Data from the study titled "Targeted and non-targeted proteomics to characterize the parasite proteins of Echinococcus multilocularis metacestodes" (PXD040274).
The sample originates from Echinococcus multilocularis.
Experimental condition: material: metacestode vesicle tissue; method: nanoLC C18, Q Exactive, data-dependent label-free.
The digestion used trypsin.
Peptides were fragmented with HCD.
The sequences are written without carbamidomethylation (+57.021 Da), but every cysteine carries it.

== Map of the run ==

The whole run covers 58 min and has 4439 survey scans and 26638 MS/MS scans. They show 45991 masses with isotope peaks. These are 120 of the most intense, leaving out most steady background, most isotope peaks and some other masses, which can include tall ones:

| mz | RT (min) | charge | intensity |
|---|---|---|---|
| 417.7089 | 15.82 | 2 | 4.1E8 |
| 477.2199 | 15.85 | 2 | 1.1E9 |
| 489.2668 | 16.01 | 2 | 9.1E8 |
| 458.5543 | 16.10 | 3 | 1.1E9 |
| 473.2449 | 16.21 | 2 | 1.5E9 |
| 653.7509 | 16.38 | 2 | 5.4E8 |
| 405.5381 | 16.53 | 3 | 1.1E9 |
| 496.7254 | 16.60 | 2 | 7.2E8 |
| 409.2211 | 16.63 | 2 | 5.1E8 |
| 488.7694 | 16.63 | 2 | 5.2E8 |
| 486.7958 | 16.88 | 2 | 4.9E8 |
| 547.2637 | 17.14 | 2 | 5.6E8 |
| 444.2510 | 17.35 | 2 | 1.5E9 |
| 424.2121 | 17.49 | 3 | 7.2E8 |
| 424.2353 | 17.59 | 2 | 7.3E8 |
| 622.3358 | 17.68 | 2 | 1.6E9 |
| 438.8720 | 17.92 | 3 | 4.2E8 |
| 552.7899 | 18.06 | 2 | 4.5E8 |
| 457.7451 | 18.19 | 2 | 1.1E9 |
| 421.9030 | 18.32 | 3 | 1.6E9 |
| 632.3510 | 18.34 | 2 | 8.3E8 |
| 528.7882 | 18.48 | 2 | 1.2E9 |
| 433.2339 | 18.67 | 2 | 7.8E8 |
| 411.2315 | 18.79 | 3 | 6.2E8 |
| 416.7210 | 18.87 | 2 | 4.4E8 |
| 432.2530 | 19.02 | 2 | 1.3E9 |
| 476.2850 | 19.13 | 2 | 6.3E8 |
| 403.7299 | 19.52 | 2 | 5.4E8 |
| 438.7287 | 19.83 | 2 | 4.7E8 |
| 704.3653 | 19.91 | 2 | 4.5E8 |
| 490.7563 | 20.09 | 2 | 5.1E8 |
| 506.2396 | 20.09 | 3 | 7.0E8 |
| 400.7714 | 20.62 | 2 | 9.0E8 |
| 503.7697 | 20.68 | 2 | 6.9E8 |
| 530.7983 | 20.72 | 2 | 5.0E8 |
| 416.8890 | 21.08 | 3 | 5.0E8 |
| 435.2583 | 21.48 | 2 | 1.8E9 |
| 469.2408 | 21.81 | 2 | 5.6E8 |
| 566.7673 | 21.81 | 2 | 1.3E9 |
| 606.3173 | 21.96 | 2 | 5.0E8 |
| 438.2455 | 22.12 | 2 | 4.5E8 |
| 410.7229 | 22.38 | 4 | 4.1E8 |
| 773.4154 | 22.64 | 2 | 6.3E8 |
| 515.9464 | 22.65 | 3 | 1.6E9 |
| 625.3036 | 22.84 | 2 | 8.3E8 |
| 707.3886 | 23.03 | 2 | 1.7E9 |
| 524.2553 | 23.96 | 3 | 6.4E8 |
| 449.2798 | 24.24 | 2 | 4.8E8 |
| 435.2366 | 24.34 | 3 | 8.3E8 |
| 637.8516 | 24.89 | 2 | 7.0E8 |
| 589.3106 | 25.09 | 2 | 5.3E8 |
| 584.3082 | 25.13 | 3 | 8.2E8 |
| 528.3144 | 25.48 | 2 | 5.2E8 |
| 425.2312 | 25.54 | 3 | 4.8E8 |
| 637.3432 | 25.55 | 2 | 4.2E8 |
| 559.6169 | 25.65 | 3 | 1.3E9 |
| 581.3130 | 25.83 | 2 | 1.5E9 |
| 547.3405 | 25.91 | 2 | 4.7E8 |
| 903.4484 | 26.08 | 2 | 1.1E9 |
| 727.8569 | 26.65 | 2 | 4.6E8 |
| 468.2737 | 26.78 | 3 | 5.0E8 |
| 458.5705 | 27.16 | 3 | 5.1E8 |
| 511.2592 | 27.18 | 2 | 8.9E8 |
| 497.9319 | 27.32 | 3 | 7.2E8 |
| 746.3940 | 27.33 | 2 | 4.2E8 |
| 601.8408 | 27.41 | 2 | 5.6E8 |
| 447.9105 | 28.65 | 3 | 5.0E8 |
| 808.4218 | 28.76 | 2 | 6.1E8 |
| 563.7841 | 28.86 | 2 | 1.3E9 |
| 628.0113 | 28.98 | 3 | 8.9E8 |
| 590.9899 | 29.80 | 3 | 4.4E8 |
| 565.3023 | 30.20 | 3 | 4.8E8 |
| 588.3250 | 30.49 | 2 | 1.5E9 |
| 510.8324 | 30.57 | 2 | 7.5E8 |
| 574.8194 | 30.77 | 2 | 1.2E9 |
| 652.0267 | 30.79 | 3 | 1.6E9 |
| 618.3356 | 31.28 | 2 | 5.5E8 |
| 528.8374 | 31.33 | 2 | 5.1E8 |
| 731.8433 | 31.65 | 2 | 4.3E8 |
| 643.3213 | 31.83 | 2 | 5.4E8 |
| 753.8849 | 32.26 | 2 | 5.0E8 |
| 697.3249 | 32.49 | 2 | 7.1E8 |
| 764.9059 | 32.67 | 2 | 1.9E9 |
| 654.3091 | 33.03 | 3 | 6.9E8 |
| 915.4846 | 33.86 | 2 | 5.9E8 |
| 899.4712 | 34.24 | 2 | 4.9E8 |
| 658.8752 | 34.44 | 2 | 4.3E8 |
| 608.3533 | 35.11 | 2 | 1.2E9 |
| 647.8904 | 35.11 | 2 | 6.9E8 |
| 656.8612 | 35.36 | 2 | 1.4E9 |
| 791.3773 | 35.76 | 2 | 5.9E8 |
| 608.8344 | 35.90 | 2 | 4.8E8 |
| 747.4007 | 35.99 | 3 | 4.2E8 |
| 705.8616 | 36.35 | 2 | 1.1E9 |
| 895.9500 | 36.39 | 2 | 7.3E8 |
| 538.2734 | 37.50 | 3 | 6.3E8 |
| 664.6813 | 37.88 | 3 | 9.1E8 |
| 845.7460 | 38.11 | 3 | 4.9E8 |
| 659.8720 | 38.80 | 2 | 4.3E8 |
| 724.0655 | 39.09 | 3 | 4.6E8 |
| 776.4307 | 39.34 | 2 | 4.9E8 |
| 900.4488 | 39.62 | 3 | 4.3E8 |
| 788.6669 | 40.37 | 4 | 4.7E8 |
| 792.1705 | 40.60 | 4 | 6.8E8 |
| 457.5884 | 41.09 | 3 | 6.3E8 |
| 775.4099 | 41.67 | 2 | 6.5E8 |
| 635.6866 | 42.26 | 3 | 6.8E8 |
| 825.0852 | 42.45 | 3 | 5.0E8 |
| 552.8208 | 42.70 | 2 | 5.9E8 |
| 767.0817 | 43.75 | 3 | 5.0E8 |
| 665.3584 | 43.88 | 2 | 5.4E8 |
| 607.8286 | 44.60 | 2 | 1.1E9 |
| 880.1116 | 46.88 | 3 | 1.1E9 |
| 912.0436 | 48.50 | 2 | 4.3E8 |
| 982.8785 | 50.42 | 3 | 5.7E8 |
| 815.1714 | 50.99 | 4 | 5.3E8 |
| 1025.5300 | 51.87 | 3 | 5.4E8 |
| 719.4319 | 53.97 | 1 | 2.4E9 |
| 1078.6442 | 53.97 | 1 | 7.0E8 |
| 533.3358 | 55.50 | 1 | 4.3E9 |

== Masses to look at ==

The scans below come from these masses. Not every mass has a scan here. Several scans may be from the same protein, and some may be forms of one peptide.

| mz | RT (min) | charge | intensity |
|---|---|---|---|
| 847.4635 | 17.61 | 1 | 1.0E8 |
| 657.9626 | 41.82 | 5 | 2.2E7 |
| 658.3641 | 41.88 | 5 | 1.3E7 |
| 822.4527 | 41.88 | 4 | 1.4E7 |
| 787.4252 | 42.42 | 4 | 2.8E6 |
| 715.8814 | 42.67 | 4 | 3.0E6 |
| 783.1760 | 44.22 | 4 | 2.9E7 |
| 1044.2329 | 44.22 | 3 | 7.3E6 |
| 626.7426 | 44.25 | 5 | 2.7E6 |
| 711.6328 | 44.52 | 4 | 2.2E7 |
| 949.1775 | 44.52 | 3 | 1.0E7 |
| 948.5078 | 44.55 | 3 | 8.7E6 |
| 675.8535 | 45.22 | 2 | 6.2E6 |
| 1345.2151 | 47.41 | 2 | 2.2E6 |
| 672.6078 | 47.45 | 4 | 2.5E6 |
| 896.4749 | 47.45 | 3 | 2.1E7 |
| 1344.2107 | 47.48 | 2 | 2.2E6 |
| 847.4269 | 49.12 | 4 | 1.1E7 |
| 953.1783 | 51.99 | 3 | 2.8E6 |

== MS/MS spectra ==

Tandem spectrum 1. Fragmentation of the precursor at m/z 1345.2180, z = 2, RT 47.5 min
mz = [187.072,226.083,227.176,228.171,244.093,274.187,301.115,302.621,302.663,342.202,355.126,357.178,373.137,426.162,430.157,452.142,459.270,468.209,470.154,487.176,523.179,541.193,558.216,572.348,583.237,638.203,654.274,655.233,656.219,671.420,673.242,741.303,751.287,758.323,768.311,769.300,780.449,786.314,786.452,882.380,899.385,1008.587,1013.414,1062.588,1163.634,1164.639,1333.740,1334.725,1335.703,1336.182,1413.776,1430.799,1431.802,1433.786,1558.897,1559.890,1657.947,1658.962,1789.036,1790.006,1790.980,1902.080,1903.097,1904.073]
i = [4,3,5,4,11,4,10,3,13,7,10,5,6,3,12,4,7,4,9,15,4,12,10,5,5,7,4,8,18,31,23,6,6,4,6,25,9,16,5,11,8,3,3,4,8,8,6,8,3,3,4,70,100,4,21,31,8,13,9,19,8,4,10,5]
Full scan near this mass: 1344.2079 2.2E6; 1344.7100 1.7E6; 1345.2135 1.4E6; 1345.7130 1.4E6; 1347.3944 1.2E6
Best candidate: DANEGADIIMVKPGITYLDVIANVR at M+2, probability 99%
Annotation: {"1431.802": "y13+ isotope", "1430.799": "y13+", "1559.890": "y14+ isotope", "671.420": "y6+", "769.300": "b8-NH3+", "673.242": "b7+", "1558.897": "y14+", "656.219": "b7-NH3+", "786.314": "b8+", "487.176": "b5+", "1658.962": "y15+ isotope", "430.157": "b4+", "541.193": "b6-NH3+", "244.093": "NE internal", "882.380": "b9-NH3+", "301.115": "b3+", "558.216": "b6+", "1903.097": "y17+ isotope", "470.154": "b5-NH3+", "1789.036": "y16+", "655.233": "b7-H2O+", "1657.947": "y15+", "1164.639": "y10+ isotope", "1163.634": "y10+", "459.270": "y4+", "342.202": "DII internal", "1333.740": "y12+", "768.311": "b8-H2O+", "373.137": "EGAD internal", "572.348": "y5+", "786.452": "y7+", "227.176": "II internal", "357.178": "GADI internal", "228.171": "VK internal", "1062.588": "y9+", "1413.776": "y13-NH3+", "274.187": "y2+", "187.072": "b2+", "1902.080": "y17+", "1335.703": "precursor-NH3++", "226.083": "NE-H2O internal", "1013.414": "b10-NH3+"}

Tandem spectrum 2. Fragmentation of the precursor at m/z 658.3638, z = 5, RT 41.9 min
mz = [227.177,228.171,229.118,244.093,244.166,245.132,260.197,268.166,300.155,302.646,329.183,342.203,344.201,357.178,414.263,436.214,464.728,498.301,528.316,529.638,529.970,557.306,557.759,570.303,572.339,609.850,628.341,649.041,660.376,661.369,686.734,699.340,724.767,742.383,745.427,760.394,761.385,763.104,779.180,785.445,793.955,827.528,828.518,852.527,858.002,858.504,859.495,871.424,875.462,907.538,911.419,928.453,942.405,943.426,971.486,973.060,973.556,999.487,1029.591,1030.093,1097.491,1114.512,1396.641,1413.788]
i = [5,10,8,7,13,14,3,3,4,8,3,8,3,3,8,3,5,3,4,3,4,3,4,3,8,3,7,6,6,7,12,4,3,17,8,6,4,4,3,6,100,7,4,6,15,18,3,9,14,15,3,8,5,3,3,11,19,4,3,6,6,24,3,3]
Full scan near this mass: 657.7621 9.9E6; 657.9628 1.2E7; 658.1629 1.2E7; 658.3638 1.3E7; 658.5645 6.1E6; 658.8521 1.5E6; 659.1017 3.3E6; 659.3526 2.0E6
Best candidate: TAIRDANEGADIIMVKPGITYLDVIANVRR at M+3, probability 99%
Annotation: {"793.955": "y14++", "1114.512": "b11+", "973.556": "y17++ isotope", "858.504": "y15++ isotope", "742.383": "b7+", "907.538": "y16++", "858.002": "y15++", "245.132": "IM internal", "686.734": "y18+++", "973.060": "y17++", "228.171": "VK internal", "871.424": "b8+", "414.263": "y7++", "745.427": "y13++", "928.453": "b9+", "572.339": "y15+++", "229.118": "DI internal", "342.203": "DII internal", "244.093": "NE internal", "628.341": "b6+", "827.528": "y7+", "1030.093": "y18++ isotope", "660.376": "y11++", "1097.491": "b11-NH3+", "649.041": "y17+++", "785.445": "y14-NH3++", "227.177": "II internal", "464.728": "b9++", "999.487": "b10+", "529.970": "y14+++ isotope", "557.759": "b11++", "300.155": "ADI internal", "528.316": "y9++", "911.419": "b9-NH3+", "357.178": "GADI internal", "1029.591": "y18++", "436.214": "b8++", "344.201": "IMV internal", "268.166": "b3-H2O+", "971.486": "a10+", "557.306": "b5+", "529.638": "y14+++", "609.850": "y10++"}

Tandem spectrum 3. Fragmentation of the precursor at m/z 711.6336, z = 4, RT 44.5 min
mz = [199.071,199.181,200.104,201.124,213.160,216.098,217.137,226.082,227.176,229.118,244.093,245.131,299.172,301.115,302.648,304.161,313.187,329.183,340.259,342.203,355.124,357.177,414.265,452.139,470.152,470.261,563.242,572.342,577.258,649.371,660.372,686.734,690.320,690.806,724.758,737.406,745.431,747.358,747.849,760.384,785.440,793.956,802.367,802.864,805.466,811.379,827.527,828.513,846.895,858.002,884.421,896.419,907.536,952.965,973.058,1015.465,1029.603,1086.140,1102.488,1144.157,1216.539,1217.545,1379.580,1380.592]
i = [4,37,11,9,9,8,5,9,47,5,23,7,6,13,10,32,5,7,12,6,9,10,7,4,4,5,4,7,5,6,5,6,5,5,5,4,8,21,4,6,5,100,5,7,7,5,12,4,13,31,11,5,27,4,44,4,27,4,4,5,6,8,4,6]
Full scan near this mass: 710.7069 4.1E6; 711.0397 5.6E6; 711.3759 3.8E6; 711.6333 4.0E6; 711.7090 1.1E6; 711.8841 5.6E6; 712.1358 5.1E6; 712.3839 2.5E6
Best candidate: DANEGADIIMVKPGITYLDVIANVRR, probability 90%
Annotation: {"793.956": "y14++", "973.058": "y17++", "858.002": "y15++", "907.536": "y16++", "1029.603": "y18++", "244.093": "NE internal", "301.115": "b3+", "827.527": "y7+", "357.177": "GADI internal", "226.082": "NE-H2O internal", "213.160": "VI internal", "201.124": "DI-CO internal", "745.431": "y13++", "216.098": "NE-CO internal", "414.265": "y7++", "245.131": "IM internal", "572.342": "y15+++", "805.466": "y22+++", "686.734": "y18+++", "342.203": "DII internal", "299.172": "IAN internal", "785.440": "y14-NH3++", "660.372": "y11++", "217.137": "IM-CO internal", "229.118": "DI internal", "470.152": "b5-NH3+", "1086.140": "y19++"}
Probable co-eluting peptide: LLLVAQLYNSMHGLGTDER (3+), giving b2+ 227.176, y2+ 304.161, b3+ 340.259, y5+ 577.258, y8+ 884.421, y9+ 1015.465, y11+ 1216.539

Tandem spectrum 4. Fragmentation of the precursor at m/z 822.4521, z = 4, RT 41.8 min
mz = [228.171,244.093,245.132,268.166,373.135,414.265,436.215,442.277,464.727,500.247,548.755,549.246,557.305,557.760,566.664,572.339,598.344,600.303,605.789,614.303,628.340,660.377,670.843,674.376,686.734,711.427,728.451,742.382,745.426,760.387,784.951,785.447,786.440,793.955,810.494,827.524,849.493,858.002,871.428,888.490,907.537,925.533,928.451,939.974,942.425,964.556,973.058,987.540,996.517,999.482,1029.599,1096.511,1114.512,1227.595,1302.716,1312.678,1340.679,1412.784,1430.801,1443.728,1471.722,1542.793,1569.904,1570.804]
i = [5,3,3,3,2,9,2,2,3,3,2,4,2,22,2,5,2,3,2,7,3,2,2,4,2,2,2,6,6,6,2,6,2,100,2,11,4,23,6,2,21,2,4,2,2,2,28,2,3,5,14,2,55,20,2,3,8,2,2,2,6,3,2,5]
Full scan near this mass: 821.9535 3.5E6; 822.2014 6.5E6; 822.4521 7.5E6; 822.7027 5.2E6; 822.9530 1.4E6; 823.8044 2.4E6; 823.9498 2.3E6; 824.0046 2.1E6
Best candidate: TAIRDANEGADIIMVKPGITYLDVIANVRR at M+2, probability 99%
Annotation: {"793.955": "y14++", "1114.512": "b11+", "973.058": "y17++", "858.002": "y15++", "557.760": "b11++", "907.537": "y16++", "1227.595": "b12+", "1029.599": "y18++", "827.524": "y7+", "414.265": "y7++", "1340.679": "b13+", "614.303": "b12++", "745.426": "y13++", "1471.722": "b14+", "742.382": "b7+", "871.428": "b8+", "785.447": "y14-NH3++", "228.171": "VK internal", "572.339": "y15+++", "999.482": "b10+", "1570.804": "b15+", "549.246": "b11-NH3++", "849.493": "y15-NH3++", "928.451": "b9+", "245.132": "IM internal", "464.727": "b9++", "1542.793": "a15+", "1312.678": "a13+", "244.093": "NE internal", "628.340": "b6+", "500.247": "b10++", "268.166": "b3-H2O+", "660.377": "y11++", "442.277": "b4+", "670.843": "b13++", "598.344": "y5-NH3+", "711.427": "y6-NH3+", "686.734": "y18+++", "548.755": "b11-H2O++", "605.789": "b12-NH3++", "810.494": "y7-NH3+", "1443.728": "a14+", "436.215": "b8++", "1302.716": "y11-NH3+", "1096.511": "b11-H2O+", "784.951": "y14-H2O++", "557.305": "b5+", "728.451": "y6+", "373.135": "EGAD internal"}

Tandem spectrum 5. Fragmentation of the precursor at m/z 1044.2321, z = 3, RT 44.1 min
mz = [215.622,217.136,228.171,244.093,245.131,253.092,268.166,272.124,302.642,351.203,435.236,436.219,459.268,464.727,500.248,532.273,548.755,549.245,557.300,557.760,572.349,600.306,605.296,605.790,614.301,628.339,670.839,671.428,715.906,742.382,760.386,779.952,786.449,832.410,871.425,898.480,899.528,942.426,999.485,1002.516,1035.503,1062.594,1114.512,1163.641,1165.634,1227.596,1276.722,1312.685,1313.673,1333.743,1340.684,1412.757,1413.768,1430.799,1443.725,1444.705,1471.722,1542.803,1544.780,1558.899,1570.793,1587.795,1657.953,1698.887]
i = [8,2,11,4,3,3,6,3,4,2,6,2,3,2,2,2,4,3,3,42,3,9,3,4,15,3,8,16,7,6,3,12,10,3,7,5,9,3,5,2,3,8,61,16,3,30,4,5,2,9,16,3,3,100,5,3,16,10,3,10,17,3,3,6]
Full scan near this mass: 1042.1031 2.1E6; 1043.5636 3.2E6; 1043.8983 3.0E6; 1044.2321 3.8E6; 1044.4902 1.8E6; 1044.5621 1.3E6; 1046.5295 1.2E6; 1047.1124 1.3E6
Best candidate: TAIRDANEGADIIMVKPGITYLDVIANVR at M+2, probability 99%
Annotation: {"1430.799": "y13+", "1114.512": "b11+", "557.760": "b11++", "1227.596": "b12+", "1570.793": "b15+", "671.428": "y6+", "1340.684": "b13+", "1471.722": "b14+", "1163.641": "y10+", "614.301": "b12++", "779.952": "y14++", "228.171": "VK internal", "1558.899": "y14+", "1542.803": "a15+", "786.449": "y7+", "899.528": "y8+", "1333.743": "y12+", "1062.594": "y9+", "670.839": "b13++", "871.425": "b8+", "715.906": "y13++", "1698.887": "b16+", "268.166": "b3-H2O+", "742.382": "b7+", "898.480": "b17++", "1443.725": "a14+", "999.485": "b10+", "1312.685": "a13+", "605.790": "b12-NH3++", "1276.722": "y11+", "548.755": "b11-H2O++", "244.093": "NE internal", "1657.953": "y15+", "245.131": "IM internal", "572.349": "y5+", "605.296": "b12-H2O++", "557.300": "b5+", "549.245": "b11-NH3++", "1413.768": "y13-NH3+", "459.268": "y4+", "628.339": "b6+", "464.727": "b9++", "217.136": "IM-CO internal", "500.248": "b10++", "436.219": "b8++", "532.273": "PGITY internal"}

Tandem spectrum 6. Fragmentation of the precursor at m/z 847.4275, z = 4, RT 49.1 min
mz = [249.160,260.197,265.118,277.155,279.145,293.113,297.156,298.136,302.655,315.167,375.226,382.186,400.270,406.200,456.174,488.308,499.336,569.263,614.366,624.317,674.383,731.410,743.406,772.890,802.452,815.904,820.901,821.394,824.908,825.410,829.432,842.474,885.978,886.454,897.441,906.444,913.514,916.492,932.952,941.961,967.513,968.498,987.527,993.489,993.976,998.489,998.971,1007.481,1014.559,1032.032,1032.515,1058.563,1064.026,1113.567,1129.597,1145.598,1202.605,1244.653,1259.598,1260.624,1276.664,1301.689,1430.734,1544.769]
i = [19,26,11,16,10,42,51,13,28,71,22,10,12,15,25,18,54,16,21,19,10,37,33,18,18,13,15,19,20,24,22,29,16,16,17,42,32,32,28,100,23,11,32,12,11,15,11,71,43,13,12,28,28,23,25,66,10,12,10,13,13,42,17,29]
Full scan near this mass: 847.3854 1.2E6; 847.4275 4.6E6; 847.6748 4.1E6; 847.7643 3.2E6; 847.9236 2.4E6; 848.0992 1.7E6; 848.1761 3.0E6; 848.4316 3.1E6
Best candidate: ELPFHPIAAYHVSGEYAMLMAAANAGWIDLK, probability 99%
Annotation: {"941.961": "b17++", "1007.481": "b18++", "906.444": "b16++", "731.410": "y6+", "987.527": "y9+", "916.492": "y8+", "1064.026": "b19++", "932.952": "b17-H2O++", "1058.563": "y10+", "260.197": "y2+", "1129.597": "y11+", "825.410": "b15++ isotope", "375.226": "y3+", "824.908": "b15++", "624.317": "b5+", "802.452": "y7+", "488.308": "y4+", "897.441": "b16-H2O++", "998.489": "b18-H2O++", "1276.664": "b11+", "815.904": "b15-H2O++", "382.186": "PFH internal", "674.383": "y5+"}

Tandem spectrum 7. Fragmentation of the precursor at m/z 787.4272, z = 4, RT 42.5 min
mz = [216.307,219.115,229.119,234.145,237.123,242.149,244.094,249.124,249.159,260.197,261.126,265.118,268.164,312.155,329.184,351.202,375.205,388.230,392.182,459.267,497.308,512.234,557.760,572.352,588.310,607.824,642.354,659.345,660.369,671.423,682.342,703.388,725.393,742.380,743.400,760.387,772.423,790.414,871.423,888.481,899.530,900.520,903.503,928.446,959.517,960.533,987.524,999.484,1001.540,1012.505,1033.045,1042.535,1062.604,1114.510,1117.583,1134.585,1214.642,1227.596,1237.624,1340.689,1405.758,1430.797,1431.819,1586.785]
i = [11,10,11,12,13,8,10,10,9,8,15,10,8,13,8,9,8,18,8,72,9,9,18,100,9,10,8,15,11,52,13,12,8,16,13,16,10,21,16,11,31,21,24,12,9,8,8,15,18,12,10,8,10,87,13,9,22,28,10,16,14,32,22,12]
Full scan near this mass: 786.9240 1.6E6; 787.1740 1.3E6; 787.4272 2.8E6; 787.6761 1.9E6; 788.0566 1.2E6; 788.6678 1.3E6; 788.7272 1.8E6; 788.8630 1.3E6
Best candidate: TAIRDANEGADIIM[Oxidation]VKPGITYLDVIANVR at M+2, probability 99%
Annotation: {"572.352": "y5+", "1114.510": "b11+", "459.267": "y4+", "671.423": "y6+", "1430.797": "y13+", "899.530": "y8+", "1227.596": "b12+", "557.760": "b11++", "388.230": "y3+", "871.423": "b8+", "742.380": "b7+", "1340.689": "b13+", "999.484": "b10+", "261.126": "IM[Oxidation] internal", "237.123": "TY-CO internal", "928.446": "b9+", "1586.785": "b15+", "229.119": "DI internal", "244.094": "NE internal", "1033.045": "b20-H2O++", "1062.604": "y9+", "265.118": "TY internal", "1237.624": "b23++", "392.182": "YLD internal", "268.164": "b3-H2O+", "375.205": "M[Oxidation]VK internal"}

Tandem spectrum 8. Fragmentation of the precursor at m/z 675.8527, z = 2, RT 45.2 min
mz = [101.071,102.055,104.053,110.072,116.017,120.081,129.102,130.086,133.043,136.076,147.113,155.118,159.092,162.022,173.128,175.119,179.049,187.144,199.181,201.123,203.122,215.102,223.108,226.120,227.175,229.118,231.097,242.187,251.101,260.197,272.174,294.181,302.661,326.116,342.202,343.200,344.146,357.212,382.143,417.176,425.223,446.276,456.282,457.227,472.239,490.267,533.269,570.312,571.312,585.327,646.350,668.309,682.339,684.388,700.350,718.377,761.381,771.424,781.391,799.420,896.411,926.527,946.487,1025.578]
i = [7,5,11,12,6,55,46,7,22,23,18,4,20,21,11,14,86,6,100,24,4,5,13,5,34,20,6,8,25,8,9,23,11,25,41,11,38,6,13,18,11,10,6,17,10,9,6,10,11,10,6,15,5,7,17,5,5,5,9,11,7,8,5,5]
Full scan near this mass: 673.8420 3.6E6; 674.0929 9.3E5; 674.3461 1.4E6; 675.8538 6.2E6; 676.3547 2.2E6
Best candidate: LLDLDLKDVFC, probability 99%
Annotation: {"199.181": "a2+", "179.049": "y1+", "120.081": "imm. F", "342.202": "b3+", "344.146": "DLD internal", "227.175": "b2+", "326.116": "y2+", "133.043": "imm. C(cam)", "457.227": "LDLD internal", "668.309": "y5+", "343.200": "KDV internal", "472.239": "DLKD internal", "570.312": "b5+", "490.267": "KDVF internal", "781.391": "y6+", "926.527": "b8+", "896.411": "y7+", "456.282": "LKDV internal", "357.212": "DLK internal", "1025.578": "b9+"}

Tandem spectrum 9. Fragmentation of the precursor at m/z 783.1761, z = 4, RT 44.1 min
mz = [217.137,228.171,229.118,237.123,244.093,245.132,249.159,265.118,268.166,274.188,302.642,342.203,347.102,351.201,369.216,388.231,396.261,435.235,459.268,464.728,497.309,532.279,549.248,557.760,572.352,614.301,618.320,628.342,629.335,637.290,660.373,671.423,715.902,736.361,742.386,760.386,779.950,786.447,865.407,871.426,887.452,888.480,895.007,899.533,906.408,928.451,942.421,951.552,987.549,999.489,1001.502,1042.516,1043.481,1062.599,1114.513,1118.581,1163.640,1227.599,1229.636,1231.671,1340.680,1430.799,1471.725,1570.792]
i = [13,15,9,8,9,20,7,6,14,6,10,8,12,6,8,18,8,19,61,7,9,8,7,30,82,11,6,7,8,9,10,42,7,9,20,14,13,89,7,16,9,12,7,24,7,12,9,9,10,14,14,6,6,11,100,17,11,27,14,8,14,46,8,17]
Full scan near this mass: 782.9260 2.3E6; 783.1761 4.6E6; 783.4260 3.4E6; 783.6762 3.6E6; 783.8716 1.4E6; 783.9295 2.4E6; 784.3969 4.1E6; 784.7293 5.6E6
Best candidate: TAIRDANEGADIIMVKPGITYLDVIANVR at M+1, probability 99%
Annotation: {"1114.513": "b11+", "786.447": "y7+", "572.352": "y5+", "459.268": "y4+", "1430.799": "y13+", "671.423": "y6+", "557.760": "b11++", "1227.599": "b12+", "899.533": "y8+", "245.132": "IM internal", "742.386": "b7+", "388.231": "y3+", "1570.792": "b15+", "871.426": "b8+", "228.171": "VK internal", "999.489": "b10+", "268.166": "b3-H2O+", "1340.680": "b13+", "1229.636": "b23++", "779.950": "y14++", "217.137": "IM-CO internal", "928.451": "b9+", "1163.640": "y10+", "1062.599": "y9+", "614.301": "b12++", "736.361": "b14++", "951.552": "y17++", "229.118": "DI internal", "244.093": "NE internal", "369.216": "PGIT internal", "237.123": "TY-CO internal", "1471.725": "b14+", "532.279": "PGITY internal", "396.261": "KPGI internal", "342.203": "DII internal", "628.342": "b6+", "715.902": "y13++", "464.728": "b9++", "549.248": "b11-NH3++", "895.007": "y16++", "618.320": "b18+++", "274.188": "y2+", "265.118": "TY internal"}

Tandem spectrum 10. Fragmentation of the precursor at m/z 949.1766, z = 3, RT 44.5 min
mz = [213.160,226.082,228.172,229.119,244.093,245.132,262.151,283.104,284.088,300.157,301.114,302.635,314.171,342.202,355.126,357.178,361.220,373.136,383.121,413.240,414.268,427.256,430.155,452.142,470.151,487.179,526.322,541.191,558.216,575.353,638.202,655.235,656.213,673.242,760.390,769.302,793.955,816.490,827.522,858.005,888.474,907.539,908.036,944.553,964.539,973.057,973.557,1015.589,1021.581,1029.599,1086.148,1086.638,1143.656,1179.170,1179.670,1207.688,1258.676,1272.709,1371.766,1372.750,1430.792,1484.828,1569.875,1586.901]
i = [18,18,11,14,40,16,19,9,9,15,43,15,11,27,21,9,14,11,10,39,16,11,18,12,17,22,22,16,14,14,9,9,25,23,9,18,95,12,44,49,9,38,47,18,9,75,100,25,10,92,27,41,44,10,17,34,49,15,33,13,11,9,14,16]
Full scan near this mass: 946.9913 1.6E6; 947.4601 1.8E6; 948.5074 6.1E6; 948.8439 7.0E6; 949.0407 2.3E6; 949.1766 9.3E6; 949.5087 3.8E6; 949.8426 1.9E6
Best candidate: DANEGADIIMVKPGITYLDVIANVRR at M+2, probability 90%
Annotation: {"973.557": "y17++ isotope", "793.955": "y14++", "1029.599": "y18++", "973.057": "y17++", "858.005": "y15++", "908.036": "y16++ isotope", "827.522": "y7+", "1143.656": "y20++", "301.114": "b3+", "244.093": "NE internal", "413.240": "ADII internal", "907.539": "y16++", "1207.688": "y22++", "342.202": "DII internal", "1086.148": "y19++", "656.213": "b7-NH3+", "673.242": "b7+", "526.322": "y4-H2O+", "487.179": "b5+", "430.155": "b4+", "226.082": "NE-H2O internal", "213.160": "VI internal", "769.302": "b8-NH3+", "1179.670": "y21++ isotope", "470.151": "b5-NH3+", "541.191": "b6-NH3+", "414.268": "y7++", "1586.901": "y14+", "245.132": "IM internal", "300.157": "ADI internal", "558.216": "b6+", "1569.875": "y14-NH3+", "229.119": "DI internal", "228.172": "VK internal", "373.136": "EGAD internal", "1179.170": "y21++", "283.104": "b3-H2O+", "964.539": "y17-NH3++", "655.235": "b7-H2O+", "357.178": "GADI internal", "284.088": "b3-NH3+"}

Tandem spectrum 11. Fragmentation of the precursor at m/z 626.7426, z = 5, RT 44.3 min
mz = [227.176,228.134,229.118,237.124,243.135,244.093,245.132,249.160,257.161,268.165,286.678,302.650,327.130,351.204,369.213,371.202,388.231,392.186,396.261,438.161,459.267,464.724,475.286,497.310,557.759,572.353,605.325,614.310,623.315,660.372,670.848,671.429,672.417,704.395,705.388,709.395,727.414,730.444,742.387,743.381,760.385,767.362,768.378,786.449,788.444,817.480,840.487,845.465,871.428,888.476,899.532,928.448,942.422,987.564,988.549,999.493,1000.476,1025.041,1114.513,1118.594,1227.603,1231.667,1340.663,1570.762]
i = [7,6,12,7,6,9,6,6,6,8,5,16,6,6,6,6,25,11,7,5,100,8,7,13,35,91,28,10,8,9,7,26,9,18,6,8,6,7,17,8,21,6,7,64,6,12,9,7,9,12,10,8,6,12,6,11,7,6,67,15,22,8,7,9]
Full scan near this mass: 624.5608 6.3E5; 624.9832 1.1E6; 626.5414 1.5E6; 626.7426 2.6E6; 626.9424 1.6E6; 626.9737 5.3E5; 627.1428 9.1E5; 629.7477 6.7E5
Best candidate: TAIRDANEGADIIMVKPGITYLDVIANVR at M+1, probability 99%
Annotation: {"459.267": "y4+", "572.353": "y5+", "1114.513": "b11+", "786.449": "y7+", "557.759": "b11++", "671.429": "y6+", "388.231": "y3+", "1227.603": "b12+", "742.387": "b7+", "229.118": "DI internal", "999.493": "b10+", "899.532": "y8+", "614.310": "b12++", "871.428": "b8+", "244.093": "NE internal", "928.448": "b9+", "268.165": "b3-H2O+", "464.724": "b9++", "1340.663": "b13+", "396.261": "KPGI internal", "227.176": "II internal", "670.848": "b13++", "371.202": "y3-NH3+", "369.213": "PGIT internal", "257.161": "y2-NH3+", "245.132": "IM internal", "1025.041": "b20-H2O++", "286.678": "y5++"}

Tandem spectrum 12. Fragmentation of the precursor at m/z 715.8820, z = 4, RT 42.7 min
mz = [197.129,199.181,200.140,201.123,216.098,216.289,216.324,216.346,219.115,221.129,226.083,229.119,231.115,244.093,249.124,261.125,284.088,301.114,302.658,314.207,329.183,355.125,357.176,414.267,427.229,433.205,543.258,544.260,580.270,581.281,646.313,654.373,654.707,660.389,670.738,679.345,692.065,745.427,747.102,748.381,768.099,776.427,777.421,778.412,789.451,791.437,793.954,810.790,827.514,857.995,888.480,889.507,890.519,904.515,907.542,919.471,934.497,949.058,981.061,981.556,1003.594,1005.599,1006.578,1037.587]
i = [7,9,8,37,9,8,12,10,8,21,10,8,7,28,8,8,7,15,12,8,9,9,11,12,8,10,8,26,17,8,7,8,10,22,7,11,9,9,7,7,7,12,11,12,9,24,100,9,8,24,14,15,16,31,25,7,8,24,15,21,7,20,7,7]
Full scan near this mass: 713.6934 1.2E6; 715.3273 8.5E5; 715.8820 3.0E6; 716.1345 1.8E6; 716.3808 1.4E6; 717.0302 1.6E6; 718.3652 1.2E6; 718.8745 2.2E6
Best candidate: DANEGADIIM[Oxidation]VKPGITYLDVIANVRR at M+1, probability 90%
Annotation: {"793.954": "y14++", "244.093": "GAD internal", "907.542": "y16++", "857.995": "y15++", "949.058": "y17-CH4SO++", "981.556": "y17++ isotope", "1005.599": "y18-CH4SO++", "981.061": "y17++", "301.114": "b3+", "414.267": "y7++", "357.176": "GADI internal", "654.707": "y17+++ isotope", "745.427": "y13++", "810.790": "y22+++", "692.065": "y18+++", "827.514": "y7+", "654.373": "y17+++", "1037.587": "y18++", "768.099": "y20+++", "284.088": "b3-NH3+"}

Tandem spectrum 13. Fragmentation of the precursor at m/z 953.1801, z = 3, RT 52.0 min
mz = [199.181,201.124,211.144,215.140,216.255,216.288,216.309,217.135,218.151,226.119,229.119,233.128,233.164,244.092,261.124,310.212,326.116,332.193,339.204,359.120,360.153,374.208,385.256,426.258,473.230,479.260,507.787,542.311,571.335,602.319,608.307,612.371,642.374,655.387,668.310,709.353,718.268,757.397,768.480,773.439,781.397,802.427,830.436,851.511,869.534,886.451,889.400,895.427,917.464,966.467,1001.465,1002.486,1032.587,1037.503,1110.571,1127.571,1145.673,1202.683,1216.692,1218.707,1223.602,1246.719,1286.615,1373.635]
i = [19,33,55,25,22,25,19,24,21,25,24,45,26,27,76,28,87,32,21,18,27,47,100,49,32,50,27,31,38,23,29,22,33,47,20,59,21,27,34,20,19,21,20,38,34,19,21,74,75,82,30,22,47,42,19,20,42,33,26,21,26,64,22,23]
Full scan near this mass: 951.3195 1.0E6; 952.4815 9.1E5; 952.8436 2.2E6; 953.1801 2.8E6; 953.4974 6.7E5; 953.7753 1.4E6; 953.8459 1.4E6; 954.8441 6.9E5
Best candidate: RAGASVIITYLTPYLLDLDLKDVFC at M+1, probability 99%
Annotation: {"326.116": "y2+", "1246.719": "b12+", "426.258": "b9-H2O++", "374.208": "PYL internal", "655.387": "b7+", "1032.587": "b10+", "1145.673": "b11+", "851.511": "b9-H2O+", "869.534": "b9+", "768.480": "b8+", "542.311": "b6+", "507.787": "b10-H2O++", "757.397": "y12++", "1216.692": "b22++", "602.319": "PYLLD internal", "668.310": "y5+", "781.397": "y6+"}

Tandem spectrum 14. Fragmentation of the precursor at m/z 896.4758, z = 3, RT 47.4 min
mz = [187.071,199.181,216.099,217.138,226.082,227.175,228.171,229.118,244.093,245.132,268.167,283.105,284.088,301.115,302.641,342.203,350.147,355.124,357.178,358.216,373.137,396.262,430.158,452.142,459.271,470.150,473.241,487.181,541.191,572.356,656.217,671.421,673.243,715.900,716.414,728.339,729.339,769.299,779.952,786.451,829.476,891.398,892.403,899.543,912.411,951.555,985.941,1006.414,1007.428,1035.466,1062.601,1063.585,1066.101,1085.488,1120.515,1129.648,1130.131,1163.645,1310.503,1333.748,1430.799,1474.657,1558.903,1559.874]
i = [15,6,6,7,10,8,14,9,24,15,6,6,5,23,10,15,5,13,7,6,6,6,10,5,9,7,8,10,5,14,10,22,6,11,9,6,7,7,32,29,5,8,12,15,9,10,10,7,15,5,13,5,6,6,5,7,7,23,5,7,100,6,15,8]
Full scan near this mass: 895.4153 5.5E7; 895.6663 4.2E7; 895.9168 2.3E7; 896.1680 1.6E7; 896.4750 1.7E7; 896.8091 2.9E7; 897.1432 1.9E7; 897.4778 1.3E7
Against scan 3, the neutral mass is about 156.10 Da lighter. Shared peaks include scan 3's b3+. Shifted by that mass, divided by the ion's charge: that scan's y7+ to 671.421 (y6+ here), y14++ to 715.900 (y13++ here), y15++ to 779.952 (y14++ here), y16++ to 829.476 (y15++ here), y18++ to 951.555 (y17++ here).
Best candidate: DANEGADIIMVKPGITYLDVIANVR, probability 99%
Annotation: {"1430.799": "y13+", "779.952": "y14++", "786.451": "y7+", "244.093": "NE internal", "301.115": "b3+", "1163.645": "y10+", "671.421": "y6+", "899.543": "y8+", "1558.903": "y14+", "245.132": "IM internal", "187.071": "b2+", "342.203": "DII internal", "572.356": "y5+", "228.171": "VK internal", "1062.601": "y9+", "715.900": "y13++", "226.082": "NE-H2O internal", "487.181": "b5+", "656.217": "b7-NH3+", "951.555": "y17++", "430.158": "b4+", "459.271": "y4+", "229.118": "DI internal", "227.175": "II internal", "473.241": "DIIM internal", "769.299": "b8-NH3+", "1333.748": "y12+", "217.138": "IM-CO internal", "357.178": "GADI internal", "1129.648": "y21++", "470.150": "b5-NH3+", "396.262": "KPGI internal", "199.181": "II-CO internal", "358.216": "IIM internal", "373.137": "EGAD internal", "673.243": "b7+", "283.105": "b3-H2O+", "268.167": "PGI internal", "216.099": "NE-CO internal", "541.191": "b6-NH3+", "829.476": "y15++", "284.088": "b3-NH3+"}

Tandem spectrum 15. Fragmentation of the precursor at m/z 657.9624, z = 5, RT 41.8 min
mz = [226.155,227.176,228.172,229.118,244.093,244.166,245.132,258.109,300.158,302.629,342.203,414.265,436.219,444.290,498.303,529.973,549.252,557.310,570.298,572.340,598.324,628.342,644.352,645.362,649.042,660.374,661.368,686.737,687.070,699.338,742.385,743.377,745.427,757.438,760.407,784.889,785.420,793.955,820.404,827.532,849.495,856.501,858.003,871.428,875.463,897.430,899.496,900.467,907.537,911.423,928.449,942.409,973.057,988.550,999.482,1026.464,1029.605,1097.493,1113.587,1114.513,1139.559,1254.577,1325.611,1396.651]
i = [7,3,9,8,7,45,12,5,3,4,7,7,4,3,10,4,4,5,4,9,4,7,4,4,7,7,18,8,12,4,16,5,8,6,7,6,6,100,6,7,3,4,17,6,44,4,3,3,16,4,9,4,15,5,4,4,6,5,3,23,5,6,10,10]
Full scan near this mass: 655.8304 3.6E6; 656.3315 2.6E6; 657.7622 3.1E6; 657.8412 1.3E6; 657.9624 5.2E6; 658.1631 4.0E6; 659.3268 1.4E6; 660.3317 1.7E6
Best candidate: TAIRDANEGADIIMVKPGITYLDVIANVRR at M+1, probability 99%
Annotation: {"793.955": "y14++", "1114.513": "b11+", "858.003": "y15++", "907.537": "y16++", "742.385": "b7+", "973.057": "y17++", "687.070": "y18+++ isotope", "245.132": "IM internal", "928.449": "b9+", "228.172": "VK internal", "572.340": "y15+++", "686.737": "y18+++", "229.118": "DI internal", "745.427": "y13++", "414.265": "y7++", "649.042": "y17+++", "660.374": "y11++", "244.093": "NE internal", "342.203": "DII internal", "226.155": "KP internal", "628.342": "b6+", "871.428": "b8+", "1029.605": "y18++", "557.310": "b5+", "1097.493": "b11-NH3+", "258.109": "EGA internal", "999.482": "b10+", "436.219": "b8++", "645.362": "PGITYL internal", "549.252": "b11-NH3++", "911.423": "b9-NH3+", "227.176": "II internal", "849.495": "y15-NH3++", "300.158": "ADI internal"}

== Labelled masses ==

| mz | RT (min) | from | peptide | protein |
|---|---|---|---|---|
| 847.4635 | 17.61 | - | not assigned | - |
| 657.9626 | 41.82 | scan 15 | TAIRDANEGADIIMVKPGITYLDVIANVRR at M+1 | Delta-aminolevulinic acid dehydratase (A0A068XYG4) |
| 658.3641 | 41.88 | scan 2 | TAIRDANEGADIIMVKPGITYLDVIANVRR at M+3 | Delta-aminolevulinic acid dehydratase (A0A068XYG4) |
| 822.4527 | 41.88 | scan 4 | TAIRDANEGADIIMVKPGITYLDVIANVRR at M+2 | Delta-aminolevulinic acid dehydratase (A0A068XYG4) |
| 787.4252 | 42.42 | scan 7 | TAIRDANEGADIIM[Oxidation]VKPGITYLDVIANVR at M+2 | Delta-aminolevulinic acid dehydratase (A0A068XYG4) |
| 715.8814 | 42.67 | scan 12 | DANEGADIIM[Oxidation]VKPGITYLDVIANVRR at M+1 | Delta-aminolevulinic acid dehydratase (A0A068XYG4) |
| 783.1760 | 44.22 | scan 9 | TAIRDANEGADIIMVKPGITYLDVIANVR at M+1 | Delta-aminolevulinic acid dehydratase (A0A068XYG4) |
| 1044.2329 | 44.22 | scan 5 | TAIRDANEGADIIMVKPGITYLDVIANVR at M+2 | Delta-aminolevulinic acid dehydratase (A0A068XYG4) |
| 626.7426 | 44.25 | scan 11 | TAIRDANEGADIIMVKPGITYLDVIANVR at M+1 | Delta-aminolevulinic acid dehydratase (A0A068XYG4) |
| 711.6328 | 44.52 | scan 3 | DANEGADIIMVKPGITYLDVIANVRR | Delta-aminolevulinic acid dehydratase (A0A068XYG4) |
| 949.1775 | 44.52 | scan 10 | DANEGADIIMVKPGITYLDVIANVRR at M+2 | Delta-aminolevulinic acid dehydratase (A0A068XYG4) |
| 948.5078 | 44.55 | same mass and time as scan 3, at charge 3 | DANEGADIIMVKPGITYLDVIANVRR | Delta-aminolevulinic acid dehydratase (A0A068XYG4) |
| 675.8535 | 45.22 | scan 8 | LLDLDLKDVFC | Delta-aminolevulinic acid dehydratase (A0A068XYG4) |
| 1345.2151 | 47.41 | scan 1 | DANEGADIIMVKPGITYLDVIANVR at M+2 | Delta-aminolevulinic acid dehydratase (A0A068XYG4) |
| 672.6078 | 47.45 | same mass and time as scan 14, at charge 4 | DANEGADIIMVKPGITYLDVIANVR | Delta-aminolevulinic acid dehydratase (A0A068XYG4) |
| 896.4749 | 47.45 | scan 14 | DANEGADIIMVKPGITYLDVIANVR | Delta-aminolevulinic acid dehydratase (A0A068XYG4) |
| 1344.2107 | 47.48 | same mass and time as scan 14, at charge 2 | DANEGADIIMVKPGITYLDVIANVR | Delta-aminolevulinic acid dehydratase (A0A068XYG4) |
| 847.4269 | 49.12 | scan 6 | ELPFHPIAAYHVSGEYAMLMAAANAGWIDLK | Delta-aminolevulinic acid dehydratase (A0A068XYG4) |
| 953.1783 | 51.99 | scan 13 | RAGASVIITYLTPYLLDLDLKDVFC at M+1 | Delta-aminolevulinic acid dehydratase (A0A068XYG4) |

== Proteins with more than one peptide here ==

- Scans 1, 2, 3, 4, 5, 6, 7, 8, 9, 10, 11, 12, 13, 14 and 15: 7 peptides of Delta-aminolevulinic acid dehydratase (EmuJ_000471300, A0A068XYG4). These scans cover residues 268-328 and 340-364 of its 364 residues.